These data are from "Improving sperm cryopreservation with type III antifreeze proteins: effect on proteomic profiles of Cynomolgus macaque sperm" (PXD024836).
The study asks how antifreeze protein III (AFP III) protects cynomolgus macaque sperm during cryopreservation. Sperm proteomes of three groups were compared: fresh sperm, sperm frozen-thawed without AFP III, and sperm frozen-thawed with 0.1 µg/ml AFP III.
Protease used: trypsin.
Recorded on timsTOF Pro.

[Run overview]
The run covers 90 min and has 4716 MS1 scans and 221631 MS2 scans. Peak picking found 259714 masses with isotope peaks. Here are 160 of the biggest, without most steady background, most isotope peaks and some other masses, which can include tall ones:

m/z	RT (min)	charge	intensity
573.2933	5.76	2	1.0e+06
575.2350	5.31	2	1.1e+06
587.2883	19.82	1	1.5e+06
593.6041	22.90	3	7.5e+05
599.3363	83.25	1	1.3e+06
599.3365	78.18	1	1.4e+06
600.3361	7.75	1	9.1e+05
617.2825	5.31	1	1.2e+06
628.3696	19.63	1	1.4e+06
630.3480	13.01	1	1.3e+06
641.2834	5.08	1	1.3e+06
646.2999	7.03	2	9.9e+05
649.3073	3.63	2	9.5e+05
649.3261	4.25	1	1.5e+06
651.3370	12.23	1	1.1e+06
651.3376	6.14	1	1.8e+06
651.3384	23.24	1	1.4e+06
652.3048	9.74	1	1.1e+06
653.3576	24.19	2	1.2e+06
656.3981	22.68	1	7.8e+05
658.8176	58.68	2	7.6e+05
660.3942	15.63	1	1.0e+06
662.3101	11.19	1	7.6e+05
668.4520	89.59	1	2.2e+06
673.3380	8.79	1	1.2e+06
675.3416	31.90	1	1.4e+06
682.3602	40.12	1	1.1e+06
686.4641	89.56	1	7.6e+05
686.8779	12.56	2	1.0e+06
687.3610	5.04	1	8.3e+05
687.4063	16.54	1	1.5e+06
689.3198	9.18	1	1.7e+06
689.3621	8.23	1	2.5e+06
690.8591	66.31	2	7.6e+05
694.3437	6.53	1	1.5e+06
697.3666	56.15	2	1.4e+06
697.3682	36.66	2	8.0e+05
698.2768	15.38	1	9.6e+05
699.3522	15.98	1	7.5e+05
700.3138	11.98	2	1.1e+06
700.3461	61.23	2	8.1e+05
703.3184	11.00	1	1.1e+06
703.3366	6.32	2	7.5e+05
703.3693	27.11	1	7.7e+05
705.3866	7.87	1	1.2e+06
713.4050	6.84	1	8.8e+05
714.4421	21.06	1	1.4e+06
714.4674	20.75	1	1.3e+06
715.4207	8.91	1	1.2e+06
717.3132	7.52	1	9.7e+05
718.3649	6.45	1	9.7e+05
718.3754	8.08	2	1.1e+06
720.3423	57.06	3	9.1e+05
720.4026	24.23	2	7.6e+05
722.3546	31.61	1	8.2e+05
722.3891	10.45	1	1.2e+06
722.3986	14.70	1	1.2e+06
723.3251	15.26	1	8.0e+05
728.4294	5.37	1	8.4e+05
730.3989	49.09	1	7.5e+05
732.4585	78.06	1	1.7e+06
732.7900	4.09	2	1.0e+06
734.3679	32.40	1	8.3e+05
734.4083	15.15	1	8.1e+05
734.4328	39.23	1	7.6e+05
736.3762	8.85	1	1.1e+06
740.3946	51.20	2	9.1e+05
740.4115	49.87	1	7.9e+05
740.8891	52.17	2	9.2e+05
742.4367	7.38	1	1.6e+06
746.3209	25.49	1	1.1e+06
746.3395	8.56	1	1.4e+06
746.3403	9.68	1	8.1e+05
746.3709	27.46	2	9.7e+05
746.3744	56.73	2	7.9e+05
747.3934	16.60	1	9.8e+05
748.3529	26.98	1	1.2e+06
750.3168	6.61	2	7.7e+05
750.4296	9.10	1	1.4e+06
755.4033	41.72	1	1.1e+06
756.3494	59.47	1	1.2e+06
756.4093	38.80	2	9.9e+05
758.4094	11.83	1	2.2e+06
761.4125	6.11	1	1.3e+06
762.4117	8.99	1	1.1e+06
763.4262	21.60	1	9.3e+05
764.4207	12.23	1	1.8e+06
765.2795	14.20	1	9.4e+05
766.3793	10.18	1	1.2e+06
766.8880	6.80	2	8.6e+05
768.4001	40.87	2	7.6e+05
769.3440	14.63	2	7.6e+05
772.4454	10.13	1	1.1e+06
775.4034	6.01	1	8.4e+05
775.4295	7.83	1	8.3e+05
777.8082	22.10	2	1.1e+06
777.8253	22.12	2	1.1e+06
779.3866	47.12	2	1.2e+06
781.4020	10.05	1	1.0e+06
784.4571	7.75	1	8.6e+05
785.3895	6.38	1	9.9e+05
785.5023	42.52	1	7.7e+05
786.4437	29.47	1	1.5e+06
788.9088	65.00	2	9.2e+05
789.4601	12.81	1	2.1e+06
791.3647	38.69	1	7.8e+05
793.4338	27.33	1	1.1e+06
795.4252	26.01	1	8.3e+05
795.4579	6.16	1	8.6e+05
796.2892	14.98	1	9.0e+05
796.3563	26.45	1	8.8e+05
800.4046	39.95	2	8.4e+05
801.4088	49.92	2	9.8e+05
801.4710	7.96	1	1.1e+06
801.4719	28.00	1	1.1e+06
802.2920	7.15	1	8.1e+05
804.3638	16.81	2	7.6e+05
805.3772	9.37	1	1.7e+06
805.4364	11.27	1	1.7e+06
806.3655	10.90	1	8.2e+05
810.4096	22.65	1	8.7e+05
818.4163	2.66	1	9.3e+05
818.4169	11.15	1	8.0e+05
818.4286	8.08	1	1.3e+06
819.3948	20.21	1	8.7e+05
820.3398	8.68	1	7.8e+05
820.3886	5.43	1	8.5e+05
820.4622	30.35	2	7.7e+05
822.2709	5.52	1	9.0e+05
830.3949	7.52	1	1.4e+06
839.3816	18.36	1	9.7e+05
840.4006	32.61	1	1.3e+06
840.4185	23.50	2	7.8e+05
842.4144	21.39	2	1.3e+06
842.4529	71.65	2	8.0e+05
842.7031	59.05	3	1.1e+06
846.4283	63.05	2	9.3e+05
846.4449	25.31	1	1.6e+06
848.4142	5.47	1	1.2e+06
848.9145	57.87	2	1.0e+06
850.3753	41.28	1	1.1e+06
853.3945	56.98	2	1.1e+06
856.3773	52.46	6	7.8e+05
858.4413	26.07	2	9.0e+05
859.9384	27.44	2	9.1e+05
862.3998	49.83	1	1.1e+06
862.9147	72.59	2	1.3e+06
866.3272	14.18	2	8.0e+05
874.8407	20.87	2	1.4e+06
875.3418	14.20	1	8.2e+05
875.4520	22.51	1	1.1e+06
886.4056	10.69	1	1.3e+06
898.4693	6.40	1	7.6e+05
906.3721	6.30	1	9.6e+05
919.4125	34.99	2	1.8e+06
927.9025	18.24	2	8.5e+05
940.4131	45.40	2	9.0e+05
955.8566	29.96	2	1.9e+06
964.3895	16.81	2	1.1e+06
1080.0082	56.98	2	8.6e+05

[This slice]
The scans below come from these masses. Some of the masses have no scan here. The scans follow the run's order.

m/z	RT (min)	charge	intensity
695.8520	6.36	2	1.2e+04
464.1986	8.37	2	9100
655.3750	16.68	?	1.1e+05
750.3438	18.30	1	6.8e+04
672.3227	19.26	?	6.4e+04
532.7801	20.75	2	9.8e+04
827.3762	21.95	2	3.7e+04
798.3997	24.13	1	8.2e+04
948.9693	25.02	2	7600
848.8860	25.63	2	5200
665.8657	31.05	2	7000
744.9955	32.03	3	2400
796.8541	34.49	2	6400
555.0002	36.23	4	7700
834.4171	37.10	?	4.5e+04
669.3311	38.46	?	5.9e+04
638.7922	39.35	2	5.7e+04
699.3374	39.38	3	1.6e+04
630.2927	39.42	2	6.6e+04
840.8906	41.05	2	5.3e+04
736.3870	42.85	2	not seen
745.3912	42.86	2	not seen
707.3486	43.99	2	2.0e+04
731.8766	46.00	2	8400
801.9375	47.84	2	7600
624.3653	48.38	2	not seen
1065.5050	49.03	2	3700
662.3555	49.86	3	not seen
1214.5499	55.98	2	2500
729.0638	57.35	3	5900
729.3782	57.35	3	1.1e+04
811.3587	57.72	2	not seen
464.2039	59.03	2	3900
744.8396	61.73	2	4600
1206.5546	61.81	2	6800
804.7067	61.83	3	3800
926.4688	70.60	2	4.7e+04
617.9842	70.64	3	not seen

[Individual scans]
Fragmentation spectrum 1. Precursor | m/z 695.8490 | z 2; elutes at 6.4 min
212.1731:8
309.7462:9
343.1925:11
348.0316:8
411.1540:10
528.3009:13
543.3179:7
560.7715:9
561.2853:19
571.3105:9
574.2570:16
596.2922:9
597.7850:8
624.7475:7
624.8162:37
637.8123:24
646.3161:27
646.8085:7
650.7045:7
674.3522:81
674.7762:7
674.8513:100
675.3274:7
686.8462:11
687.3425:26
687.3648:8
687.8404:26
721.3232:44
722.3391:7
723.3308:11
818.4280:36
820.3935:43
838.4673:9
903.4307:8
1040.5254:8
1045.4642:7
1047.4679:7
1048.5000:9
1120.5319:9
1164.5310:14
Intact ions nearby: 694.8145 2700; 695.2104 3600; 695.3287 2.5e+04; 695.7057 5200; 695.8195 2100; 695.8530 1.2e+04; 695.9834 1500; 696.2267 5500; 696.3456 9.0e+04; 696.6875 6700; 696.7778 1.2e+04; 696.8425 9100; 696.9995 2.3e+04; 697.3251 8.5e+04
Ion assignments:
561.2853 y5
721.3232 y6
820.3935 y7
1048.5000 y9
646.3161 y11^2+
343.1925 b3
571.3105 b5
637.8123 y11-NH3^2+
543.3179 a5
686.8462 parent-H2O^2+
687.3425 parent-NH3^2+
687.8404 parent-NH3^2+ 13C
Candidate sequences:
#1 VKDGK(carb)VC(cam)VSAER	less likely, 35%

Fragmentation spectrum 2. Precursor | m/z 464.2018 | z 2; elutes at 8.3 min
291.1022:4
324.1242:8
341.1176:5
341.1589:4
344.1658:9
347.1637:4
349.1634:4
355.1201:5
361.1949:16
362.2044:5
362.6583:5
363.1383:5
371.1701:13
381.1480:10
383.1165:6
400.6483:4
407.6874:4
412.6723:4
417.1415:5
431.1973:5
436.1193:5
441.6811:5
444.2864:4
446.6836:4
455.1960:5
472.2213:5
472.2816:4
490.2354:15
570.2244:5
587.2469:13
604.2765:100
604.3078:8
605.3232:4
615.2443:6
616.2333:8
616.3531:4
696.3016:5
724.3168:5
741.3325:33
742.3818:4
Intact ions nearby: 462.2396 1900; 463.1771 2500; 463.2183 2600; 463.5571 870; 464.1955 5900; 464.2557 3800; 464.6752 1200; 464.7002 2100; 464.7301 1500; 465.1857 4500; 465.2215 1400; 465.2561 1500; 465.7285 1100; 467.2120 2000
Ion assignments:
361.1949 y2
490.2354 y3
604.2765 y4
741.3325 y5
371.1701 y5^2+
324.1242 b3
344.1658 y2-NH3
472.2213 y3-H2O
587.2469 y4-NH3
362.6583 y5-NH3^2+
455.1960 parent-H2O^2+
363.1383 internal HNE-H2O
381.1480 internal HNE
Candidate sequences:
#1 DAHNEWR	highly likely, 95%

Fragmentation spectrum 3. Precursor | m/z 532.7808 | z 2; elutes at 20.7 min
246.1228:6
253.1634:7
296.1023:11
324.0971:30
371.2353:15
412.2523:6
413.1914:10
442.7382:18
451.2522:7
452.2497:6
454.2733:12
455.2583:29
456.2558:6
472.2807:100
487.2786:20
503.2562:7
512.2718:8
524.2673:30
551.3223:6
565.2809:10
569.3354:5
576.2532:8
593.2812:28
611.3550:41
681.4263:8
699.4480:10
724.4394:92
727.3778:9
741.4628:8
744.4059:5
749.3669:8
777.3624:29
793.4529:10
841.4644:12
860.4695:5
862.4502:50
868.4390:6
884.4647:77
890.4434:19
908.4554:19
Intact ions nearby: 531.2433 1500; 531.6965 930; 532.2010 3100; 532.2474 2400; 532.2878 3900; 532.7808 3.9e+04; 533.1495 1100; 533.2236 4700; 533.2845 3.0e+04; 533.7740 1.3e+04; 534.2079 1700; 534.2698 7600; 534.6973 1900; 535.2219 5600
Ion assignments:
472.2807 y4
741.4628 y6
371.2353 y6^2+
451.2522 y7^2+
324.0971 b2
593.2812 b4
777.3624 b6
890.4434 b7
454.2733 y4-H2O
455.2583 y4-NH3
611.3550 y5-NH3
724.4394 y6-NH3
884.4647 y7-NH3
442.7382 y7-NH3^2+
576.2532 b4-NH3
296.1023 a2
565.2809 a4
749.3669 a6
862.4502 a7
524.2673 parent-NH3^2+
Candidate sequences:
#1 YC(cam)LRPSLR	almost certain, 99%

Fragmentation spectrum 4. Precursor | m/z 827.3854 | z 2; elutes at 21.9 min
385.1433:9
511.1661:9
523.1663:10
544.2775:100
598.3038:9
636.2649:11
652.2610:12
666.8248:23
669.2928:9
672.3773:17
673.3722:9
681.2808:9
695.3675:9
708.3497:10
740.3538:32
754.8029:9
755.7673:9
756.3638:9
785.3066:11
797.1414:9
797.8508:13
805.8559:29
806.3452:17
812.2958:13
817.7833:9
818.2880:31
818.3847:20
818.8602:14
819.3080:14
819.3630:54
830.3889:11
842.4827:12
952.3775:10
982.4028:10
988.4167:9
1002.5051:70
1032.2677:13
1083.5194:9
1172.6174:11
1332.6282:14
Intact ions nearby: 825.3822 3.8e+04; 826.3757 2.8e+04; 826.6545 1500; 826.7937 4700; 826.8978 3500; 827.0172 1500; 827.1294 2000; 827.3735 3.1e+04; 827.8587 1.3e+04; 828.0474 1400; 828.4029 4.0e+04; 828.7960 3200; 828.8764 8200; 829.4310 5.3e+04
Ion assignments:
544.2775 y5
672.3773 y6
842.4827 y8
1002.5051 y9
1172.6174 y11
1332.6282 y12
666.8248 y12^2+
652.2610 b6
812.2958 b7
982.4028 b9
740.3538 b14^2+
818.3847 parent-H2O^2+
818.8602 parent-NH3^2+
Candidate sequences:
#1 SSFC(cam)GIC(cam)GLKPTGNR	almost certain, 99%

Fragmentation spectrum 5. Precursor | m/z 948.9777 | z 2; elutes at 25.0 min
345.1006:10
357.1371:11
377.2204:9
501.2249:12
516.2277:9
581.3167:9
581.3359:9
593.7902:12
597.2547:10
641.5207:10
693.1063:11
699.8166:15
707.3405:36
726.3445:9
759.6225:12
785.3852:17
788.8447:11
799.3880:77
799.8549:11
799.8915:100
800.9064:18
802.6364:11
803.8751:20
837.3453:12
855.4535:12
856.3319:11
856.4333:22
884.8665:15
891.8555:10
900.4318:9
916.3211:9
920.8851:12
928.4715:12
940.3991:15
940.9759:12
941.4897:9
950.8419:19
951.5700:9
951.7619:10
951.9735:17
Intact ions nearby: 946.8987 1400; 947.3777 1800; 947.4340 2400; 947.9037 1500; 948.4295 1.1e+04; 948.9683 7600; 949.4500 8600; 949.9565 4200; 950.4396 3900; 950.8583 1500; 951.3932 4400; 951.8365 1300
Ion assignments:
785.3852 y7
707.3405 y13^2+
799.3880 y15^2+
581.3359 b6
516.2277 internal PTTTD
799.8915 y15^2+ 13C
Candidate sequences:
#1 SVIPSPTTTDLTHQNTGK	about even, 60%

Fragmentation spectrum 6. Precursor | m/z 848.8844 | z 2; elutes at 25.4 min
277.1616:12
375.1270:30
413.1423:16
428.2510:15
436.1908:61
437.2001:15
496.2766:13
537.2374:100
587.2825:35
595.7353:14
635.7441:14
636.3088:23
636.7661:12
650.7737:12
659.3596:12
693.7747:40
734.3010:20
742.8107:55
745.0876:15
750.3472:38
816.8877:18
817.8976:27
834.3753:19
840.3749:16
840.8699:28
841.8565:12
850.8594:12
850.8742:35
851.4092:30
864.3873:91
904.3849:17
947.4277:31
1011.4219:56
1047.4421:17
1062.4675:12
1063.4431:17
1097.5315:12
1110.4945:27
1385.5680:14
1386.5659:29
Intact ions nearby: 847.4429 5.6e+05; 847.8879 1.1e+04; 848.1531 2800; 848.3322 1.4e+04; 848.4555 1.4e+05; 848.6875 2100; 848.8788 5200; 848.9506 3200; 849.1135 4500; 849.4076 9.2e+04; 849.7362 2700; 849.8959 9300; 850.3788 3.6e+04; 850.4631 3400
Ion assignments:
436.1908 y3
537.2374 y4
636.3088 y5
750.3472 y6
864.3873 y7
1011.4219 y8
1110.4945 y9
1385.5680 y11
742.8107 y12^2+
587.2825 b5
947.4277 b8
734.3010 y12-NH3^2+
816.8877 parent-CH4SO^2+
840.3749 parent-NH3^2+
375.1270 internal VDC(cam)
840.8699 parent-NH3^2+ 13C
Candidate sequences:
#1 LVVDC(cam)VM(ox)NNVTC(cam)TR	almost certain, 99%

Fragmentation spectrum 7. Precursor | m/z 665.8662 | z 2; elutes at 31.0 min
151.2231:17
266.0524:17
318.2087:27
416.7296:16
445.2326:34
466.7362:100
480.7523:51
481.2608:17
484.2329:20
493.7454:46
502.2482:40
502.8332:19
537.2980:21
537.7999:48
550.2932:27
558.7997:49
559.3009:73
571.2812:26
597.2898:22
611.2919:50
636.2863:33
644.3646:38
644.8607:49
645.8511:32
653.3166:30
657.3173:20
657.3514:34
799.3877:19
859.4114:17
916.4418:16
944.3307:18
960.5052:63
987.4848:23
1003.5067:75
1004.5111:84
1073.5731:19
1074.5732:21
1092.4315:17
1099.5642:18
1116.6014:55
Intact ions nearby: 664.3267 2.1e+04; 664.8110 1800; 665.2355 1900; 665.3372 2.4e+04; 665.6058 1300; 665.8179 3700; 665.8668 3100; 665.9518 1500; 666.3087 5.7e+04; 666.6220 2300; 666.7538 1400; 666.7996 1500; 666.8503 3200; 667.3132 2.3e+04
Ion assignments: nothing assigned
Candidate sequences: none found

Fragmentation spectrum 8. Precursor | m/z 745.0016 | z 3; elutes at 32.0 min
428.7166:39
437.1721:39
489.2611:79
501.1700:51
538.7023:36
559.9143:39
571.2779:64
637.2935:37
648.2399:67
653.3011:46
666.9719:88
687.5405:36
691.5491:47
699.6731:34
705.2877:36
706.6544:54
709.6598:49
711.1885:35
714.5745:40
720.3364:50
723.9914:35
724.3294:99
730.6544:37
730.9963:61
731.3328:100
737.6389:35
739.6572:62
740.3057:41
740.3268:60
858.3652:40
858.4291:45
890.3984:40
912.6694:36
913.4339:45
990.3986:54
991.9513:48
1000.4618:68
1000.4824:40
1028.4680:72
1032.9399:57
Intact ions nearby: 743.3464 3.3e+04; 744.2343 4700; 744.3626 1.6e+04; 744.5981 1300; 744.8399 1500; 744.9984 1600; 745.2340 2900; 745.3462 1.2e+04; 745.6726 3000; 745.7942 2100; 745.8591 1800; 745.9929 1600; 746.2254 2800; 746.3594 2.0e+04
Ion assignments:
489.2611 y4
428.7166 y7^2+
913.4339 y8
1028.4680 y9
571.2779 y10^2+
666.9719 y17^3+
501.1700 b4
648.2399 b5
437.1721 b4-CH4SO
Candidate sequences:
#1 SM(ox)HEFSAK(carb)DIDGHMVNLDK	less likely, 35%

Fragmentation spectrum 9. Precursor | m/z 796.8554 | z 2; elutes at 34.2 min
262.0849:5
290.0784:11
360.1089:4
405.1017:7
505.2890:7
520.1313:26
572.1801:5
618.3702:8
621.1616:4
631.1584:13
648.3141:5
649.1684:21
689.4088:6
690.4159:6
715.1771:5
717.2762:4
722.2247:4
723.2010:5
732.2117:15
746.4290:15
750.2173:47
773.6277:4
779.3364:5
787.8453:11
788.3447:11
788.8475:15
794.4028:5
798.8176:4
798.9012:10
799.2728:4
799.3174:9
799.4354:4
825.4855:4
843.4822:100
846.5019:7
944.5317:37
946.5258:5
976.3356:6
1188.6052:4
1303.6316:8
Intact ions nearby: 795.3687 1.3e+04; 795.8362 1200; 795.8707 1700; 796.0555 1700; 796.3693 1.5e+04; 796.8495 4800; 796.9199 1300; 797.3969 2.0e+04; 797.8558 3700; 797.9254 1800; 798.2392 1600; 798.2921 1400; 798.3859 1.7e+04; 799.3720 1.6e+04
Ion assignments:
505.2890 y5
618.3702 y6
689.4088 y7
746.4290 y8
843.4822 y9
944.5317 y10
1188.6052 y12
1303.6316 y13
290.0784 b2
405.1017 b3
520.1313 b4
649.1684 b5
750.2173 b6
825.4855 y9-H2O
631.1584 b5-H2O
732.2117 b6-H2O
262.0849 a2
722.2247 a6
787.8453 parent-H2O^2+
788.3447 parent-NH3^2+
788.8475 parent-NH3^2+ 13C
Candidate sequences:
#1 C(cam)EDDETPGALSGLTK	almost certain, 99%

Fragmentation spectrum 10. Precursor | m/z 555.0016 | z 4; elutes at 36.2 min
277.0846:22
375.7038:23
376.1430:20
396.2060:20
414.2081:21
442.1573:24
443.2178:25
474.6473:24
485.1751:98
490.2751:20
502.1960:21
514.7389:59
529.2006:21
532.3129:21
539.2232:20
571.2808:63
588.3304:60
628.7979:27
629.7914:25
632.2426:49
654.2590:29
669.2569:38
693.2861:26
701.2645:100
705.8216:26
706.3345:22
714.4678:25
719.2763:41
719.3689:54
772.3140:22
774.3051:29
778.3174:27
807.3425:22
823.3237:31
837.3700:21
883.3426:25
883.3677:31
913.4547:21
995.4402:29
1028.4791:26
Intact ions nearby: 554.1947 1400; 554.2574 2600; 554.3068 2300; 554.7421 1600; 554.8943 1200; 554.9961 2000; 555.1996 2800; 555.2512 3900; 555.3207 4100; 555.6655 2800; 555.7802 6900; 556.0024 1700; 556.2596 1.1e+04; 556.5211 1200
Ion assignments: nothing assigned
Candidate sequences: not identified

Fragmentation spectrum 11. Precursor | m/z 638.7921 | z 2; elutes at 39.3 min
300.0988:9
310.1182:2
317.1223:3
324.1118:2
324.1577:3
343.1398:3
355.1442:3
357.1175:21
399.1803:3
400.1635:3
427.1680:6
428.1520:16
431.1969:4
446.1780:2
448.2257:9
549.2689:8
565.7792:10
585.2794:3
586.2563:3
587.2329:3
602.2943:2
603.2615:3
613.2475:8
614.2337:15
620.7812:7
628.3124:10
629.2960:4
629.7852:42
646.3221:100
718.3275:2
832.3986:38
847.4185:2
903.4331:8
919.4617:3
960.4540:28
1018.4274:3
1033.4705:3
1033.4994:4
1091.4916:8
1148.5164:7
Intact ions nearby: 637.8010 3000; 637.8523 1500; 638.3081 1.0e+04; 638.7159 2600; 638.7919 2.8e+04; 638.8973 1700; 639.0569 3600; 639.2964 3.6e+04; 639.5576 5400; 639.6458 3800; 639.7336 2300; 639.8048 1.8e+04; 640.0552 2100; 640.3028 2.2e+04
Ion assignments:
448.2257 y3
549.2689 y4
646.3221 y5
832.3986 y6
903.4331 y7
960.4540 y8
1091.4916 y9
1148.5164 y10
317.1223 b3
431.1969 y3-NH3
628.3124 y5-H2O
629.2960 y5-NH3
300.0988 b3-NH3
357.1175 b4-NH3
427.1680 b5-H2O
428.1520 b5-NH3
613.2475 b6-H2O
614.2337 b6-NH3
629.7852 parent-H2O^2+
446.1780 internal MGAW
Candidate sequences:
#1 QGMGAWPTWSR	almost certain, 99%

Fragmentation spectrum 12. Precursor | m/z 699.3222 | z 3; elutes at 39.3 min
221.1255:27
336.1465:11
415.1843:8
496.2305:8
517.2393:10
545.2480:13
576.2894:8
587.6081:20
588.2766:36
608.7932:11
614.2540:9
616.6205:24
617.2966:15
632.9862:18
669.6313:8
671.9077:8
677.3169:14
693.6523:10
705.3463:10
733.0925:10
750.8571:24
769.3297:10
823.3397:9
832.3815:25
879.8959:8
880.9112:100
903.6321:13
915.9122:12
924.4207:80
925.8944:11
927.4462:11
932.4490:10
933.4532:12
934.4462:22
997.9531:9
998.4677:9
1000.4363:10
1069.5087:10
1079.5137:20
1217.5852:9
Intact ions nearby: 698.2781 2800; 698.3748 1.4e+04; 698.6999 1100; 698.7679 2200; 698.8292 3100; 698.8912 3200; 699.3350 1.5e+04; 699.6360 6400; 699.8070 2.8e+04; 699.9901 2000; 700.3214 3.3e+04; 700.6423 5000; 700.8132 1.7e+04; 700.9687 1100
Ion assignments:
576.2894 y4
932.4490 y7
1079.5137 y8
608.7932 y9^2+
677.3169 y10^2+
750.8571 y11^2+
832.3815 y12^2+
880.9112 y13^2+
587.6081 y13^3+
924.4207 y14^2+
616.6205 y14^3+
997.9531 y15^2+
336.1465 b3
915.9122 y14-NH3^2+
415.1843 b4-H2O
221.1255 a2
693.6523 parent-NH3^3+
933.4532 y7 13C
Candidate sequences:
#1 TFSPYFHHFVEQC(cam)LQR	almost certain, 99%

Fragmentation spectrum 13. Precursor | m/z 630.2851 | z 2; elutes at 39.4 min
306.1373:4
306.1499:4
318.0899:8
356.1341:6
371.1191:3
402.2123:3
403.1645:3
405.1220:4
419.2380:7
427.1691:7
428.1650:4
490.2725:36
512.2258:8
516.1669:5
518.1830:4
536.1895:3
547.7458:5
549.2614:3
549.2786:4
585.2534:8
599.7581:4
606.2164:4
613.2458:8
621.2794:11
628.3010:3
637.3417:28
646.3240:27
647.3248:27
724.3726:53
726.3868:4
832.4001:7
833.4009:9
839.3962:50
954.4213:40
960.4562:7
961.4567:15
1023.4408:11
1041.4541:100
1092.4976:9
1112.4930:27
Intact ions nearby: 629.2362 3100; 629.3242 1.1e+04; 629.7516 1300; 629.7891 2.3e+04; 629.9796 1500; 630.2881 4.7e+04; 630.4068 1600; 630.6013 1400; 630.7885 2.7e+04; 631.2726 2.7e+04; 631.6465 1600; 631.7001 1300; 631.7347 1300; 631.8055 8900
Compared with scan 11, this peptide measures about 17.01 Da lighter. The peaks in common include scan 11's y4, y5, y6 and y8.
Ion assignments:
549.2786 y4
646.3240 y5
832.4001 y6
960.4562 y8
621.2794 parent-H2O^2+
Candidate sequences:
#1 (pyro)-QGMGAWPTWSR	highly likely, 90%

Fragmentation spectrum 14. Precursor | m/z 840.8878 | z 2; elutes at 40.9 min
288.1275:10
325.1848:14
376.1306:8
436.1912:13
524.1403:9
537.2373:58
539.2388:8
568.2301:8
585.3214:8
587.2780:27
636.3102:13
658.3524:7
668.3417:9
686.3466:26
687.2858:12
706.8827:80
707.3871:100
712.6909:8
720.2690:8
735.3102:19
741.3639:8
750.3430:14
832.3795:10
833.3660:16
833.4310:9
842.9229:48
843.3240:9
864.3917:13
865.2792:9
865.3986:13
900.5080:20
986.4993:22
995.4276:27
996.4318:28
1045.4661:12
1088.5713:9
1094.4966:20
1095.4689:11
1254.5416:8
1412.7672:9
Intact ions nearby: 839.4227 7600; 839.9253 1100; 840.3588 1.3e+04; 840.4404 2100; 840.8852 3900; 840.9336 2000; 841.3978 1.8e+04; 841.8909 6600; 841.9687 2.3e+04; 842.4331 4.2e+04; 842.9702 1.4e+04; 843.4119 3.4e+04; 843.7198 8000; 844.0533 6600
Compared with scan 6, this peptide measures about 15.99 Da lighter. The peaks in common include scan 6's b5, y3, y4, y5, y6 and y7. Moved by the same mass: scan 6's y8 to 995.4276, y9 to 1094.4966.
Ion assignments:
436.1912 y3
537.2373 y4
636.3102 y5
750.3430 y6
864.3917 y7
995.4276 y8
1094.4966 y9
587.2780 b5
686.3466 b6
1045.4661 b9
539.2388 y9-NH3^2+
668.3417 b6-H2O
658.3524 a6
832.3795 parent-NH3^2+
865.3986 y7 13C
996.4318 y8 13C
Candidate sequences:
#1 LVVDC(cam)VMNNVTC(cam)TR	almost certain, 99%

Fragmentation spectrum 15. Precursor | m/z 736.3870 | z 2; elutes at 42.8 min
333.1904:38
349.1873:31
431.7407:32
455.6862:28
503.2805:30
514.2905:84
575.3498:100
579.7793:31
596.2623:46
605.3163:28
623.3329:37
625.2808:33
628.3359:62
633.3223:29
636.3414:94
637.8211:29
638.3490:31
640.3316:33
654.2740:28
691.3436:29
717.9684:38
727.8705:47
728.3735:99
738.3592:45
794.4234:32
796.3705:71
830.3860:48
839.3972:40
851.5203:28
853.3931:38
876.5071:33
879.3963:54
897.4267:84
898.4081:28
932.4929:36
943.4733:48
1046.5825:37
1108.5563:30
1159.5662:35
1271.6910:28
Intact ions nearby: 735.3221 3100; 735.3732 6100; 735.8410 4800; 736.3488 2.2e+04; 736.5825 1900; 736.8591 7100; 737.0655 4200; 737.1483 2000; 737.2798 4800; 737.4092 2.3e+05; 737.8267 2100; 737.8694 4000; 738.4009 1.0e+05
Ion assignments: nothing assigned
Candidate sequences: no peptide assigned

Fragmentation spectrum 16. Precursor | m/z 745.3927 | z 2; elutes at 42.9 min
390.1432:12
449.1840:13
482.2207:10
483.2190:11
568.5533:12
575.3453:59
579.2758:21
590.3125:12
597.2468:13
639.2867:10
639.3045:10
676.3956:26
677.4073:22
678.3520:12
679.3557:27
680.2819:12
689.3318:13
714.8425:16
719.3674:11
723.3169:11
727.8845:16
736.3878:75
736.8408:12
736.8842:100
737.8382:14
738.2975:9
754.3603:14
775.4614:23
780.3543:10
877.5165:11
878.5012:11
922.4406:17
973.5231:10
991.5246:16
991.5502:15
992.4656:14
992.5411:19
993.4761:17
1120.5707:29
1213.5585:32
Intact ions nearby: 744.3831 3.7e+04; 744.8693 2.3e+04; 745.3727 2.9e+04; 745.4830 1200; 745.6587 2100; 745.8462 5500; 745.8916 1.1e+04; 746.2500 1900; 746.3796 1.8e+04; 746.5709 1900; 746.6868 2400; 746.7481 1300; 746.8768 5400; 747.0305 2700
Ion assignments:
575.3453 y5
676.3956 y6
775.4614 y7
991.5502 y9
1120.5707 y10
973.5231 y9-H2O
482.2207 b4-NH3
597.2468 b5-NH3
736.3878 parent-H2O^2+
736.8842 parent-NH3^2+
Candidate sequences:
#1 QQLEDTVTPIFAK	highly likely, 90%

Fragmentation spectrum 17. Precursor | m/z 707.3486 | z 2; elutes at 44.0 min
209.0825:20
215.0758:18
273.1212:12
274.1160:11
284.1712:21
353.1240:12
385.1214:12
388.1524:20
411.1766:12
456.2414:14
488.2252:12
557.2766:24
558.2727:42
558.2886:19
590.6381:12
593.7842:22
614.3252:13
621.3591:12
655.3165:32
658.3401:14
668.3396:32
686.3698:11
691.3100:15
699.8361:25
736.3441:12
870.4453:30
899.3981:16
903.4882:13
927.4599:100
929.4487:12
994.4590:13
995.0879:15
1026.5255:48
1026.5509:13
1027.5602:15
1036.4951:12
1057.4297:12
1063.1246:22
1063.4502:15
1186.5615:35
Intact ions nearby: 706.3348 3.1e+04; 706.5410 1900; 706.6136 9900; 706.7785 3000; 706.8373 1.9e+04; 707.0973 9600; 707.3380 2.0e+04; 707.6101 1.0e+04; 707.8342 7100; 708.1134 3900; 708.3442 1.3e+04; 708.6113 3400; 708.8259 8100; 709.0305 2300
Ion assignments:
284.1712 y2
557.2766 y4
870.4453 y7
927.4599 y8
1026.5509 y9
1186.5615 y10
593.7842 y10^2+
411.1766 internal C(cam)LH
1027.5602 y9 13C
Candidate sequences:
#1 NLC(cam)VGDVVC(cam)LHK	almost certain, 99%

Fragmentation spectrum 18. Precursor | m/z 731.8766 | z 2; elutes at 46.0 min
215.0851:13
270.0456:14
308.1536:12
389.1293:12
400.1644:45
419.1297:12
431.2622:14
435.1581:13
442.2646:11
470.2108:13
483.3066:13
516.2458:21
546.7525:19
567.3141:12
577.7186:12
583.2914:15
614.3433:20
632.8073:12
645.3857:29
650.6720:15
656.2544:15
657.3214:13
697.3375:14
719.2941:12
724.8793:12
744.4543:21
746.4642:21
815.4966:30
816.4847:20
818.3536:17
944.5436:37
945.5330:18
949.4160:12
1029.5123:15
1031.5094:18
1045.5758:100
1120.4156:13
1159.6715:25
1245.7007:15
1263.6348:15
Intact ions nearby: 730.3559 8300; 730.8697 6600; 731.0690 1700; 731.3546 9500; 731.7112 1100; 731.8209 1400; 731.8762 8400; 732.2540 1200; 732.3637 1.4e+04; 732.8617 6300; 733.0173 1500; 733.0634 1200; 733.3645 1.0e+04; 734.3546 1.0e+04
Ion assignments:
431.2622 y4
645.3857 y6
744.4543 y7
815.4966 y8
944.5436 y9
1045.5758 y10
1245.7007 y12
719.2941 b7
818.3536 b8
614.3433 y12-H2O^2+
400.1644 b4-H2O
Candidate sequences:
#1 GC(cam)SITEAVTILGNK	almost certain, 99%

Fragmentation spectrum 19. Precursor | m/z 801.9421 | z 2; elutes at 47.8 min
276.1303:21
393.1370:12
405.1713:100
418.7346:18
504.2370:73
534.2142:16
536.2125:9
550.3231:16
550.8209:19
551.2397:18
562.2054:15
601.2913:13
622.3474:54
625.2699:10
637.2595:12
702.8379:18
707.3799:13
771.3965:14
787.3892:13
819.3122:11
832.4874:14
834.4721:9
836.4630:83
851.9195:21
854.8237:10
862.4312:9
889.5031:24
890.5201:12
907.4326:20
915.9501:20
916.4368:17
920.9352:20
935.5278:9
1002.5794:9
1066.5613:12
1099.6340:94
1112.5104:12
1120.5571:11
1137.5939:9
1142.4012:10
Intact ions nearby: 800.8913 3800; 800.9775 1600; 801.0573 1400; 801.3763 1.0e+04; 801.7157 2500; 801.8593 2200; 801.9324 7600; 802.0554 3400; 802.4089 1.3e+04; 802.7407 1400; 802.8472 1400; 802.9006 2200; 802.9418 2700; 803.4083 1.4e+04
Ion assignments:
622.3474 y6
832.4874 y8
889.5031 y9
1002.5794 y10
1099.6340 y11
550.3231 y11^2+
276.1303 b2
405.1713 b3
504.2370 b4
601.2913 b5
771.3965 b7
550.8209 y11^2+ 13C
Candidate sequences:
#1 FQEVPLGPLPPPSPK	almost certain, 99%

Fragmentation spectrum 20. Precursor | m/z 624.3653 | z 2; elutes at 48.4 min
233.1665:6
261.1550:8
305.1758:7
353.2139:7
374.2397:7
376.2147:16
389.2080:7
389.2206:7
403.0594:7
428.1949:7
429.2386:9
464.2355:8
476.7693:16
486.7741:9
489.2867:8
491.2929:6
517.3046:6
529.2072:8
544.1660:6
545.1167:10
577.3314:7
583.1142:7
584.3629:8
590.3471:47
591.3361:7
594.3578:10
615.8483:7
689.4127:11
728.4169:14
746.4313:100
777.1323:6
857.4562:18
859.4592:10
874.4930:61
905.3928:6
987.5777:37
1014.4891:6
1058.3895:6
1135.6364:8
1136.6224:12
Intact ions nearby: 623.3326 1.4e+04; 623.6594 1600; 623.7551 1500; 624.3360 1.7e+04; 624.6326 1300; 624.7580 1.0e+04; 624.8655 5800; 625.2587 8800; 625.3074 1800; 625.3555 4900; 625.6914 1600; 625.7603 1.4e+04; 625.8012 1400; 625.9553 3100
Ion assignments:
305.1758 y3
376.2147 y4
590.3471 y6
689.4127 y7
746.4313 y8
874.4930 y9
987.5777 y10
261.1550 b2
374.2397 b3
728.4169 y8-H2O
857.4562 y9-NH3
429.2386 y9-NH3^2+
233.1665 a2
615.8483 parent-NH3^2+
Candidate sequences:
#1 LFLQGVTLAGTK	almost certain, 99%

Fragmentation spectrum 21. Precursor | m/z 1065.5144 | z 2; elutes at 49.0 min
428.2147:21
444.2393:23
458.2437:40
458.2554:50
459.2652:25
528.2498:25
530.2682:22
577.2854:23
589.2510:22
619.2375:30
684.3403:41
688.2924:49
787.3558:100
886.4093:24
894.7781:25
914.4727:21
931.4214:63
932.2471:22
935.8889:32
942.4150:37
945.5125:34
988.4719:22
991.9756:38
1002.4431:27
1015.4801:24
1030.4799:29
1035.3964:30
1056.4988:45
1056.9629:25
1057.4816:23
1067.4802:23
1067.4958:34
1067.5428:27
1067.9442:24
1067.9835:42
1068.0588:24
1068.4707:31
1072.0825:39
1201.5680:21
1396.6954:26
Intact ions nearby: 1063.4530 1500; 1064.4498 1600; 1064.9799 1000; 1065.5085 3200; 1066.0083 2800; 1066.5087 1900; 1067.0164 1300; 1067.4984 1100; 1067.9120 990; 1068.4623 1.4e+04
Ion assignments:
458.2554 y4
931.4214 y8
688.2924 b6
787.3558 b7
1396.6954 b13-H2O
1056.4988 parent-H2O^2+
458.2437 internal C(cam)VVV
Candidate sequences:
#1 TPEVTC(cam)VVVDVSQEEPDVK	about even, 60%

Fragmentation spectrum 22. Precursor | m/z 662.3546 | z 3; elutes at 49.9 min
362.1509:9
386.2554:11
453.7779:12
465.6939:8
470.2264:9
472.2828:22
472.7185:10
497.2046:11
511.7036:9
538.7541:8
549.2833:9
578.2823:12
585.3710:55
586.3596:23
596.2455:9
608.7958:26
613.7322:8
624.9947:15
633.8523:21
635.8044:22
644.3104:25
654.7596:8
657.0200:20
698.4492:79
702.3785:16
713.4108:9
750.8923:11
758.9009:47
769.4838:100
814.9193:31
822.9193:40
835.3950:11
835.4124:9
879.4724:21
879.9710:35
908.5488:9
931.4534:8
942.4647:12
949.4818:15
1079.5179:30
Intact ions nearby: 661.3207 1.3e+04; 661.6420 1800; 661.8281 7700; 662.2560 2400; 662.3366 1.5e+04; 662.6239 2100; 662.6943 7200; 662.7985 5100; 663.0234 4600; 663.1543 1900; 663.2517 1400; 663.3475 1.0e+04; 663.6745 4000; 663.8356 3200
Ion assignments:
472.2828 y4
585.3710 y5
698.4492 y6
769.4838 y7
453.7779 y8^2+
758.9009 y13^2+
822.9193 y14^2+
879.4724 y15^2+
835.4124 b7
1079.5179 b9
608.7958 b10^2+
644.3104 b11^2+
931.4534 b8-NH3
635.8044 b11-NH3^2+
879.9710 y15^2+ 13C
Candidate sequences:
#1 LNIQNHDIMHAIISPLR	almost certain, 99%

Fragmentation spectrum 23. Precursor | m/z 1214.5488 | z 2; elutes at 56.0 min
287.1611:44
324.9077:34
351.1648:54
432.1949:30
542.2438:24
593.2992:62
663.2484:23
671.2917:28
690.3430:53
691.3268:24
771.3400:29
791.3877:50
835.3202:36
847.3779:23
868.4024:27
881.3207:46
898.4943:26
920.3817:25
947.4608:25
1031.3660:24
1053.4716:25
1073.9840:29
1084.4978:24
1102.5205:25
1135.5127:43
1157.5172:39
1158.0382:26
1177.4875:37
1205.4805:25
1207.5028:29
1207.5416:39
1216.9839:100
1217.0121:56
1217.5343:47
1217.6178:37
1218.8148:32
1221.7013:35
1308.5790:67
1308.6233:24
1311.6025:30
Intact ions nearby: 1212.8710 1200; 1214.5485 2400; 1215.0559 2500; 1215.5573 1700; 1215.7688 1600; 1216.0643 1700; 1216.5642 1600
Ion assignments:
351.1648 y3
593.2992 y5
690.3430 y6
791.3877 y7
1053.4716 y9
1308.6233 y12
1157.5172 y21^2+
771.3400 b7
1217.5343 b11
1102.5205 b10-H2O
Candidate sequences:
#1 NPISEETTTFPTGDFTPEIGM(ox)K	highly likely, 90%

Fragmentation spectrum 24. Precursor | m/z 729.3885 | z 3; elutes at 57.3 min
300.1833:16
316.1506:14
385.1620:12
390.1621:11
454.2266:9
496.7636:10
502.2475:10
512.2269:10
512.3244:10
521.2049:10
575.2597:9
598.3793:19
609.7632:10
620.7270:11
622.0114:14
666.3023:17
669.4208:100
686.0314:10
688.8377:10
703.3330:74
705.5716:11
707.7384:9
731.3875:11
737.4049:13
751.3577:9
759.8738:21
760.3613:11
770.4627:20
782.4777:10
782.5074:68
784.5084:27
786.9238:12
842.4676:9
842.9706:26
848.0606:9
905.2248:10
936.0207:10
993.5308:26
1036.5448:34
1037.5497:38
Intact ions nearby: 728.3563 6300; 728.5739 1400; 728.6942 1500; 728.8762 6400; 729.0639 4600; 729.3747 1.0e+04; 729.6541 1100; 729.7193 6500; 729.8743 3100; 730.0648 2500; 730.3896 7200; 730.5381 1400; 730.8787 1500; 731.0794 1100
Ion assignments: nothing assigned
Candidate sequences: not identified

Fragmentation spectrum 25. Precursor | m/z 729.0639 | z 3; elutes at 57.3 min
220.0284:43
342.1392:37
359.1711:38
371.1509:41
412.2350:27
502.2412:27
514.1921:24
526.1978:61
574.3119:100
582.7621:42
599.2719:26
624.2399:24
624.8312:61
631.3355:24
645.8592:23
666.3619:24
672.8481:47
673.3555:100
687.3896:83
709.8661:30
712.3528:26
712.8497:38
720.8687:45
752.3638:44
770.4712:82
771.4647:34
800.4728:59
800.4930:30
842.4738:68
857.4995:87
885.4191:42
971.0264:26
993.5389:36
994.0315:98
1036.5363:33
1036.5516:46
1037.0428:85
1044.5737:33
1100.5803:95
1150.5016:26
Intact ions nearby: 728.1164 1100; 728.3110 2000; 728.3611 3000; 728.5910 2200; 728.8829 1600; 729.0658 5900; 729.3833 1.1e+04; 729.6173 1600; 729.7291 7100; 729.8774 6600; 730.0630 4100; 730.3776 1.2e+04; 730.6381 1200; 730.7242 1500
Ion assignments:
770.4712 y7
842.4738 y15^2+
1036.5516 y19^2+
502.2412 b5
Candidate sequences:
#1 ISDSVLVDIKDTEPLIQTAK	about even, 60%

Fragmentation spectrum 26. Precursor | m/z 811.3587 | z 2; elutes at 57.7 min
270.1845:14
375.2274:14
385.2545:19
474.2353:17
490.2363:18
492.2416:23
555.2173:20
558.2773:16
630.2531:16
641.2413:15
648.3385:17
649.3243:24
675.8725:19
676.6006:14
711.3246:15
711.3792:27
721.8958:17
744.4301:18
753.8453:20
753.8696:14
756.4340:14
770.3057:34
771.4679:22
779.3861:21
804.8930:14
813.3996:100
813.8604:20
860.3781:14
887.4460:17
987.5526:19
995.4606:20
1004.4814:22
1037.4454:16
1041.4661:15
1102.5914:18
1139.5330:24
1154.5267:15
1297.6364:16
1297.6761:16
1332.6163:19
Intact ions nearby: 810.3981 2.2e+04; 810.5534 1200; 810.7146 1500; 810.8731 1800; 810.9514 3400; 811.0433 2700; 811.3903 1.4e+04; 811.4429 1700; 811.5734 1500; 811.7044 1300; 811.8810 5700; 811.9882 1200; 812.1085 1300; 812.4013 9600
Ion assignments:
1139.5330 y10
753.8453 y13^2+
641.2413 b6
770.3057 b7-H2O
1041.4661 b10-H2O
1154.5267 b11-H2O
Candidate sequences:
#1 DTHEASFLSALYMH	about even, 45%

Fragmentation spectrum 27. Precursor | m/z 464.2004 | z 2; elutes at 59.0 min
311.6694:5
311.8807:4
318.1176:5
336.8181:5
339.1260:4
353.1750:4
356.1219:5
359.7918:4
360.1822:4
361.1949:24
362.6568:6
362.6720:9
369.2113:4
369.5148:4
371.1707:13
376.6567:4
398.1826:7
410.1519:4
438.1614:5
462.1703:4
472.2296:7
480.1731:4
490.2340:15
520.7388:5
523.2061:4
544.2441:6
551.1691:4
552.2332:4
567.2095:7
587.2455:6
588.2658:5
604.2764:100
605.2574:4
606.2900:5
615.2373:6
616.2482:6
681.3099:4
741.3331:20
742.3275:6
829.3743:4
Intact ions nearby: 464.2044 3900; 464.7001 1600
Same precursor as scan 2, but 51 min later. The peaks in common include scan 2's y2, y3, y4, y5 and y5^2+.
Ion assignments:
361.1949 y2
490.2340 y3
604.2764 y4
741.3331 y5
371.1707 y5^2+
567.2095 b5
472.2296 y3-H2O
587.2455 y4-NH3
362.6568 y5-NH3^2+
Candidate sequences:
#1 DAHNEWR	almost certain, 98%

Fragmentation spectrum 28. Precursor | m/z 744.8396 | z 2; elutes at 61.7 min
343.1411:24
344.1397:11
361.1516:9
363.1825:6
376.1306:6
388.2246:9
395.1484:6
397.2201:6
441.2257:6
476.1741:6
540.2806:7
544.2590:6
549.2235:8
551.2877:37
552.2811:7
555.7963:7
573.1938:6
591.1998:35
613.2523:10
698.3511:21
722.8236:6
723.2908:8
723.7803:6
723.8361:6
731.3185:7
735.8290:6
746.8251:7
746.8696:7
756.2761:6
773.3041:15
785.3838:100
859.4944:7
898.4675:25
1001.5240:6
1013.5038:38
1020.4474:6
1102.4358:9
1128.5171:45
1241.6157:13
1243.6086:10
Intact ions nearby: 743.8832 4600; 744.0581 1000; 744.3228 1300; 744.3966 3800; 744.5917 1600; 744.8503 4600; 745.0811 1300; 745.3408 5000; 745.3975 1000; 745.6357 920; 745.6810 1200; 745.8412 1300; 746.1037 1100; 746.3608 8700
Ion assignments:
388.2246 y3
551.2877 y4
698.3511 y5
785.3838 y6
898.4675 y7
1128.5171 y9
361.1516 b3
476.1741 b4
591.1998 b5
441.2257 y7-NH3^2+
343.1411 b3-H2O
573.1938 b5-H2O
773.3041 b7-H2O
735.8290 parent-H2O^2+
344.1397 internal IDD
Candidate sequences:
#1 C(cam)SIDDLSFYVNR	almost certain, 99%

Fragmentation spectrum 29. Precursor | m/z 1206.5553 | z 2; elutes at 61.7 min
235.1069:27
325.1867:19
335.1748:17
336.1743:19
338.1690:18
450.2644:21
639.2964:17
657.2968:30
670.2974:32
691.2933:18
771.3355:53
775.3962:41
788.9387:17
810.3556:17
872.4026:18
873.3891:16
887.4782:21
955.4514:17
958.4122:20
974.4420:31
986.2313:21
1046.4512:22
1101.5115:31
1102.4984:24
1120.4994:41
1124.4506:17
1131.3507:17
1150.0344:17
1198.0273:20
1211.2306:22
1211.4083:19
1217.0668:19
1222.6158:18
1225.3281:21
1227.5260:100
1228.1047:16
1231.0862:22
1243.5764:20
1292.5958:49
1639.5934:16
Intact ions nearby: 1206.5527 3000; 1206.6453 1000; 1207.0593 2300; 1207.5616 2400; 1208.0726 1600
Relative to scan 23, this peptide measures about 15.99 Da lighter. Shared peaks include that scan's b7. Shifted by that mass: that scan's y3 to 335.1748, y7 to 775.3962.
Ion assignments:
335.1748 y3
775.3962 y7
1292.5958 y12
325.1867 b3
670.2974 b6
771.3355 b7
872.4026 b8
1120.4994 b10
955.4514 b9-H2O
1102.4984 b10-H2O
1198.0273 parent-NH3^2+
Candidate sequences:
#1 NPISEETTTFPTGDFTPEIGMK	more likely than not, 75%

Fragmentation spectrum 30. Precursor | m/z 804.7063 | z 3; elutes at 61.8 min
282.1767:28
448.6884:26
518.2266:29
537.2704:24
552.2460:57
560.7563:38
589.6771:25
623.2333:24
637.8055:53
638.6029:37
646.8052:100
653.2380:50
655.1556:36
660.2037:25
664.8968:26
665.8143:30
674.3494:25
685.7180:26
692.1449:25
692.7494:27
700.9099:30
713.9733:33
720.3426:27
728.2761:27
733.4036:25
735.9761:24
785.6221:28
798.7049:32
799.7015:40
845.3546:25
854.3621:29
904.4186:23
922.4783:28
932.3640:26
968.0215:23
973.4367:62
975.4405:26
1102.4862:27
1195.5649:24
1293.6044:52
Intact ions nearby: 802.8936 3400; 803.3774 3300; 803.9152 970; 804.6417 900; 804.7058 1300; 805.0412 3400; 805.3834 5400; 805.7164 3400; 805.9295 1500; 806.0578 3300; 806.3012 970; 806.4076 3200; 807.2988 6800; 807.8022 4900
Ion assignments:
674.3494 y6
922.4783 y8
1195.5649 y11
646.8052 y12^2+
720.3426 y13^2+
973.4367 b9
637.8055 y12-H2O^2+
1102.4862 b10-H2O
798.7049 parent-H2O^3+
Candidate sequences:
#1 NPISEETTTFPTGDFTPEIGMK	about even, 60%

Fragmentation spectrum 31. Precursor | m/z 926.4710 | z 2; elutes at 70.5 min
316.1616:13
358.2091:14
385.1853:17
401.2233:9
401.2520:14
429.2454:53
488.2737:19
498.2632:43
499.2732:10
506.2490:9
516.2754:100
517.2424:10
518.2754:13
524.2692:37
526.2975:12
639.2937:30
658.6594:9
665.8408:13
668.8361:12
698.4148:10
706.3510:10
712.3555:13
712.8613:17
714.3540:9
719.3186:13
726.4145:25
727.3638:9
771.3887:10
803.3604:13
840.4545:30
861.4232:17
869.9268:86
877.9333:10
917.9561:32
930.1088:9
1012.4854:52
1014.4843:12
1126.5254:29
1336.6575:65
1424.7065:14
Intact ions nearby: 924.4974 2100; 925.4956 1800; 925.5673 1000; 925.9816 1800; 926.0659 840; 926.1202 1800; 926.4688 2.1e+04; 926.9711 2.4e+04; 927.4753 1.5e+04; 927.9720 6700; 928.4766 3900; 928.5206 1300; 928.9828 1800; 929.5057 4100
Ion assignments:
524.2692 y4
639.2937 y5
1012.4854 y8
1126.5254 y9
1336.6575 y11
668.8361 y11^2+
712.3555 y12^2+
869.9268 y15^2+
358.2091 b3
429.2454 b4
516.2754 b5
726.4145 b7
840.4545 b8
506.2490 y4-H2O
861.4232 y15-NH3^2+
498.2632 b5-H2O
401.2520 a4
698.4148 a7
917.9561 parent-NH3^2+
316.1616 internal PFA
719.3186 internal PLYDTE
712.8613 y12^2+ 13C
Candidate sequences:
#1 LPFASPINPLYDTEFK	almost certain, 99%

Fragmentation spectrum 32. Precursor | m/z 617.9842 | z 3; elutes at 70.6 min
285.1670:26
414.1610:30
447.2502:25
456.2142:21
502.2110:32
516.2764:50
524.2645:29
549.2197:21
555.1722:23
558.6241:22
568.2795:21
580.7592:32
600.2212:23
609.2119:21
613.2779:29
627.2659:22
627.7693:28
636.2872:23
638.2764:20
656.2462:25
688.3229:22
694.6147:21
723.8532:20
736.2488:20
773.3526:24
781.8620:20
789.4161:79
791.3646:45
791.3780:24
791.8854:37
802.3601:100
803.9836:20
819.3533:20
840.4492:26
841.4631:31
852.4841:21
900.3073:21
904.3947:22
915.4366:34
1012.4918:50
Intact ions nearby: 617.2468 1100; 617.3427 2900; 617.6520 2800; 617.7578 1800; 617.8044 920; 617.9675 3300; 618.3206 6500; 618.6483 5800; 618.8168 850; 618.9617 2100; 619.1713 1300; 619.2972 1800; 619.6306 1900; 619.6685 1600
The same neutral mass as scan 31, at another charge and at about the same time. The peaks in common include that scan's b5, b8, y4 and y8.
Ion assignments:
524.2645 y4
802.3601 y6
915.4366 y7
1012.4918 y8
516.2764 b5
840.4492 b8
Candidate sequences:
#1 LPFASPINPLYDTEFK	highly likely, 90%

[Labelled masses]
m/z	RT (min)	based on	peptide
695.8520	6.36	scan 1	VKDGK(carb)VC(cam)VSAER (only a guess)
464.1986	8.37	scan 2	DAHNEWR
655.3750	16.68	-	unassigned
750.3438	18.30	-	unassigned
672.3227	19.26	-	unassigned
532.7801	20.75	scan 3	YC(cam)LRPSLR
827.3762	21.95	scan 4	SSFC(cam)GIC(cam)GLKPTGNR
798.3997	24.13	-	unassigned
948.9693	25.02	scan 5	SVIPSPTTTDLTHQNTGK (uncertain)
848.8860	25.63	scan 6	LVVDC(cam)VM(ox)NNVTC(cam)TR
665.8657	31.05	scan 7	unassigned
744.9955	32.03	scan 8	SM(ox)HEFSAK(carb)DIDGHMVNLDK (only a guess)
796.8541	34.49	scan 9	C(cam)EDDETPGALSGLTK
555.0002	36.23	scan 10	unassigned
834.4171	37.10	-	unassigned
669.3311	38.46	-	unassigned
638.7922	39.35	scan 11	QGMGAWPTWSR
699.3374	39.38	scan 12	TFSPYFHHFVEQC(cam)LQR
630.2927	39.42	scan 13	(pyro)-QGMGAWPTWSR
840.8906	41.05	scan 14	LVVDC(cam)VMNNVTC(cam)TR
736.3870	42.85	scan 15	unassigned
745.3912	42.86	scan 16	QQLEDTVTPIFAK
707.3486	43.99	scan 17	NLC(cam)VGDVVC(cam)LHK
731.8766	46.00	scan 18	GC(cam)SITEAVTILGNK
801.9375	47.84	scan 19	FQEVPLGPLPPPSPK
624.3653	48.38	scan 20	LFLQGVTLAGTK
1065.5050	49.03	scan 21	TPEVTC(cam)VVVDVSQEEPDVK (uncertain)
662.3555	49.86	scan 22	LNIQNHDIMHAIISPLR
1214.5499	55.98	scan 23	NPISEETTTFPTGDFTPEIGM(ox)K
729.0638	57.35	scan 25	ISDSVLVDIKDTEPLIQTAK (uncertain)
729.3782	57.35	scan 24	unassigned
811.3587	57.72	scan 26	DTHEASFLSALYMH (only a guess)
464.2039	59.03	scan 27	DAHNEWR
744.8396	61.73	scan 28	C(cam)SIDDLSFYVNR
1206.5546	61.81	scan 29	NPISEETTTFPTGDFTPEIGMK (uncertain)
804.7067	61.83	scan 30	NPISEETTTFPTGDFTPEIGMK (uncertain)
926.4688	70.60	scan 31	LPFASPINPLYDTEFK
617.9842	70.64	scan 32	LPFASPINPLYDTEFK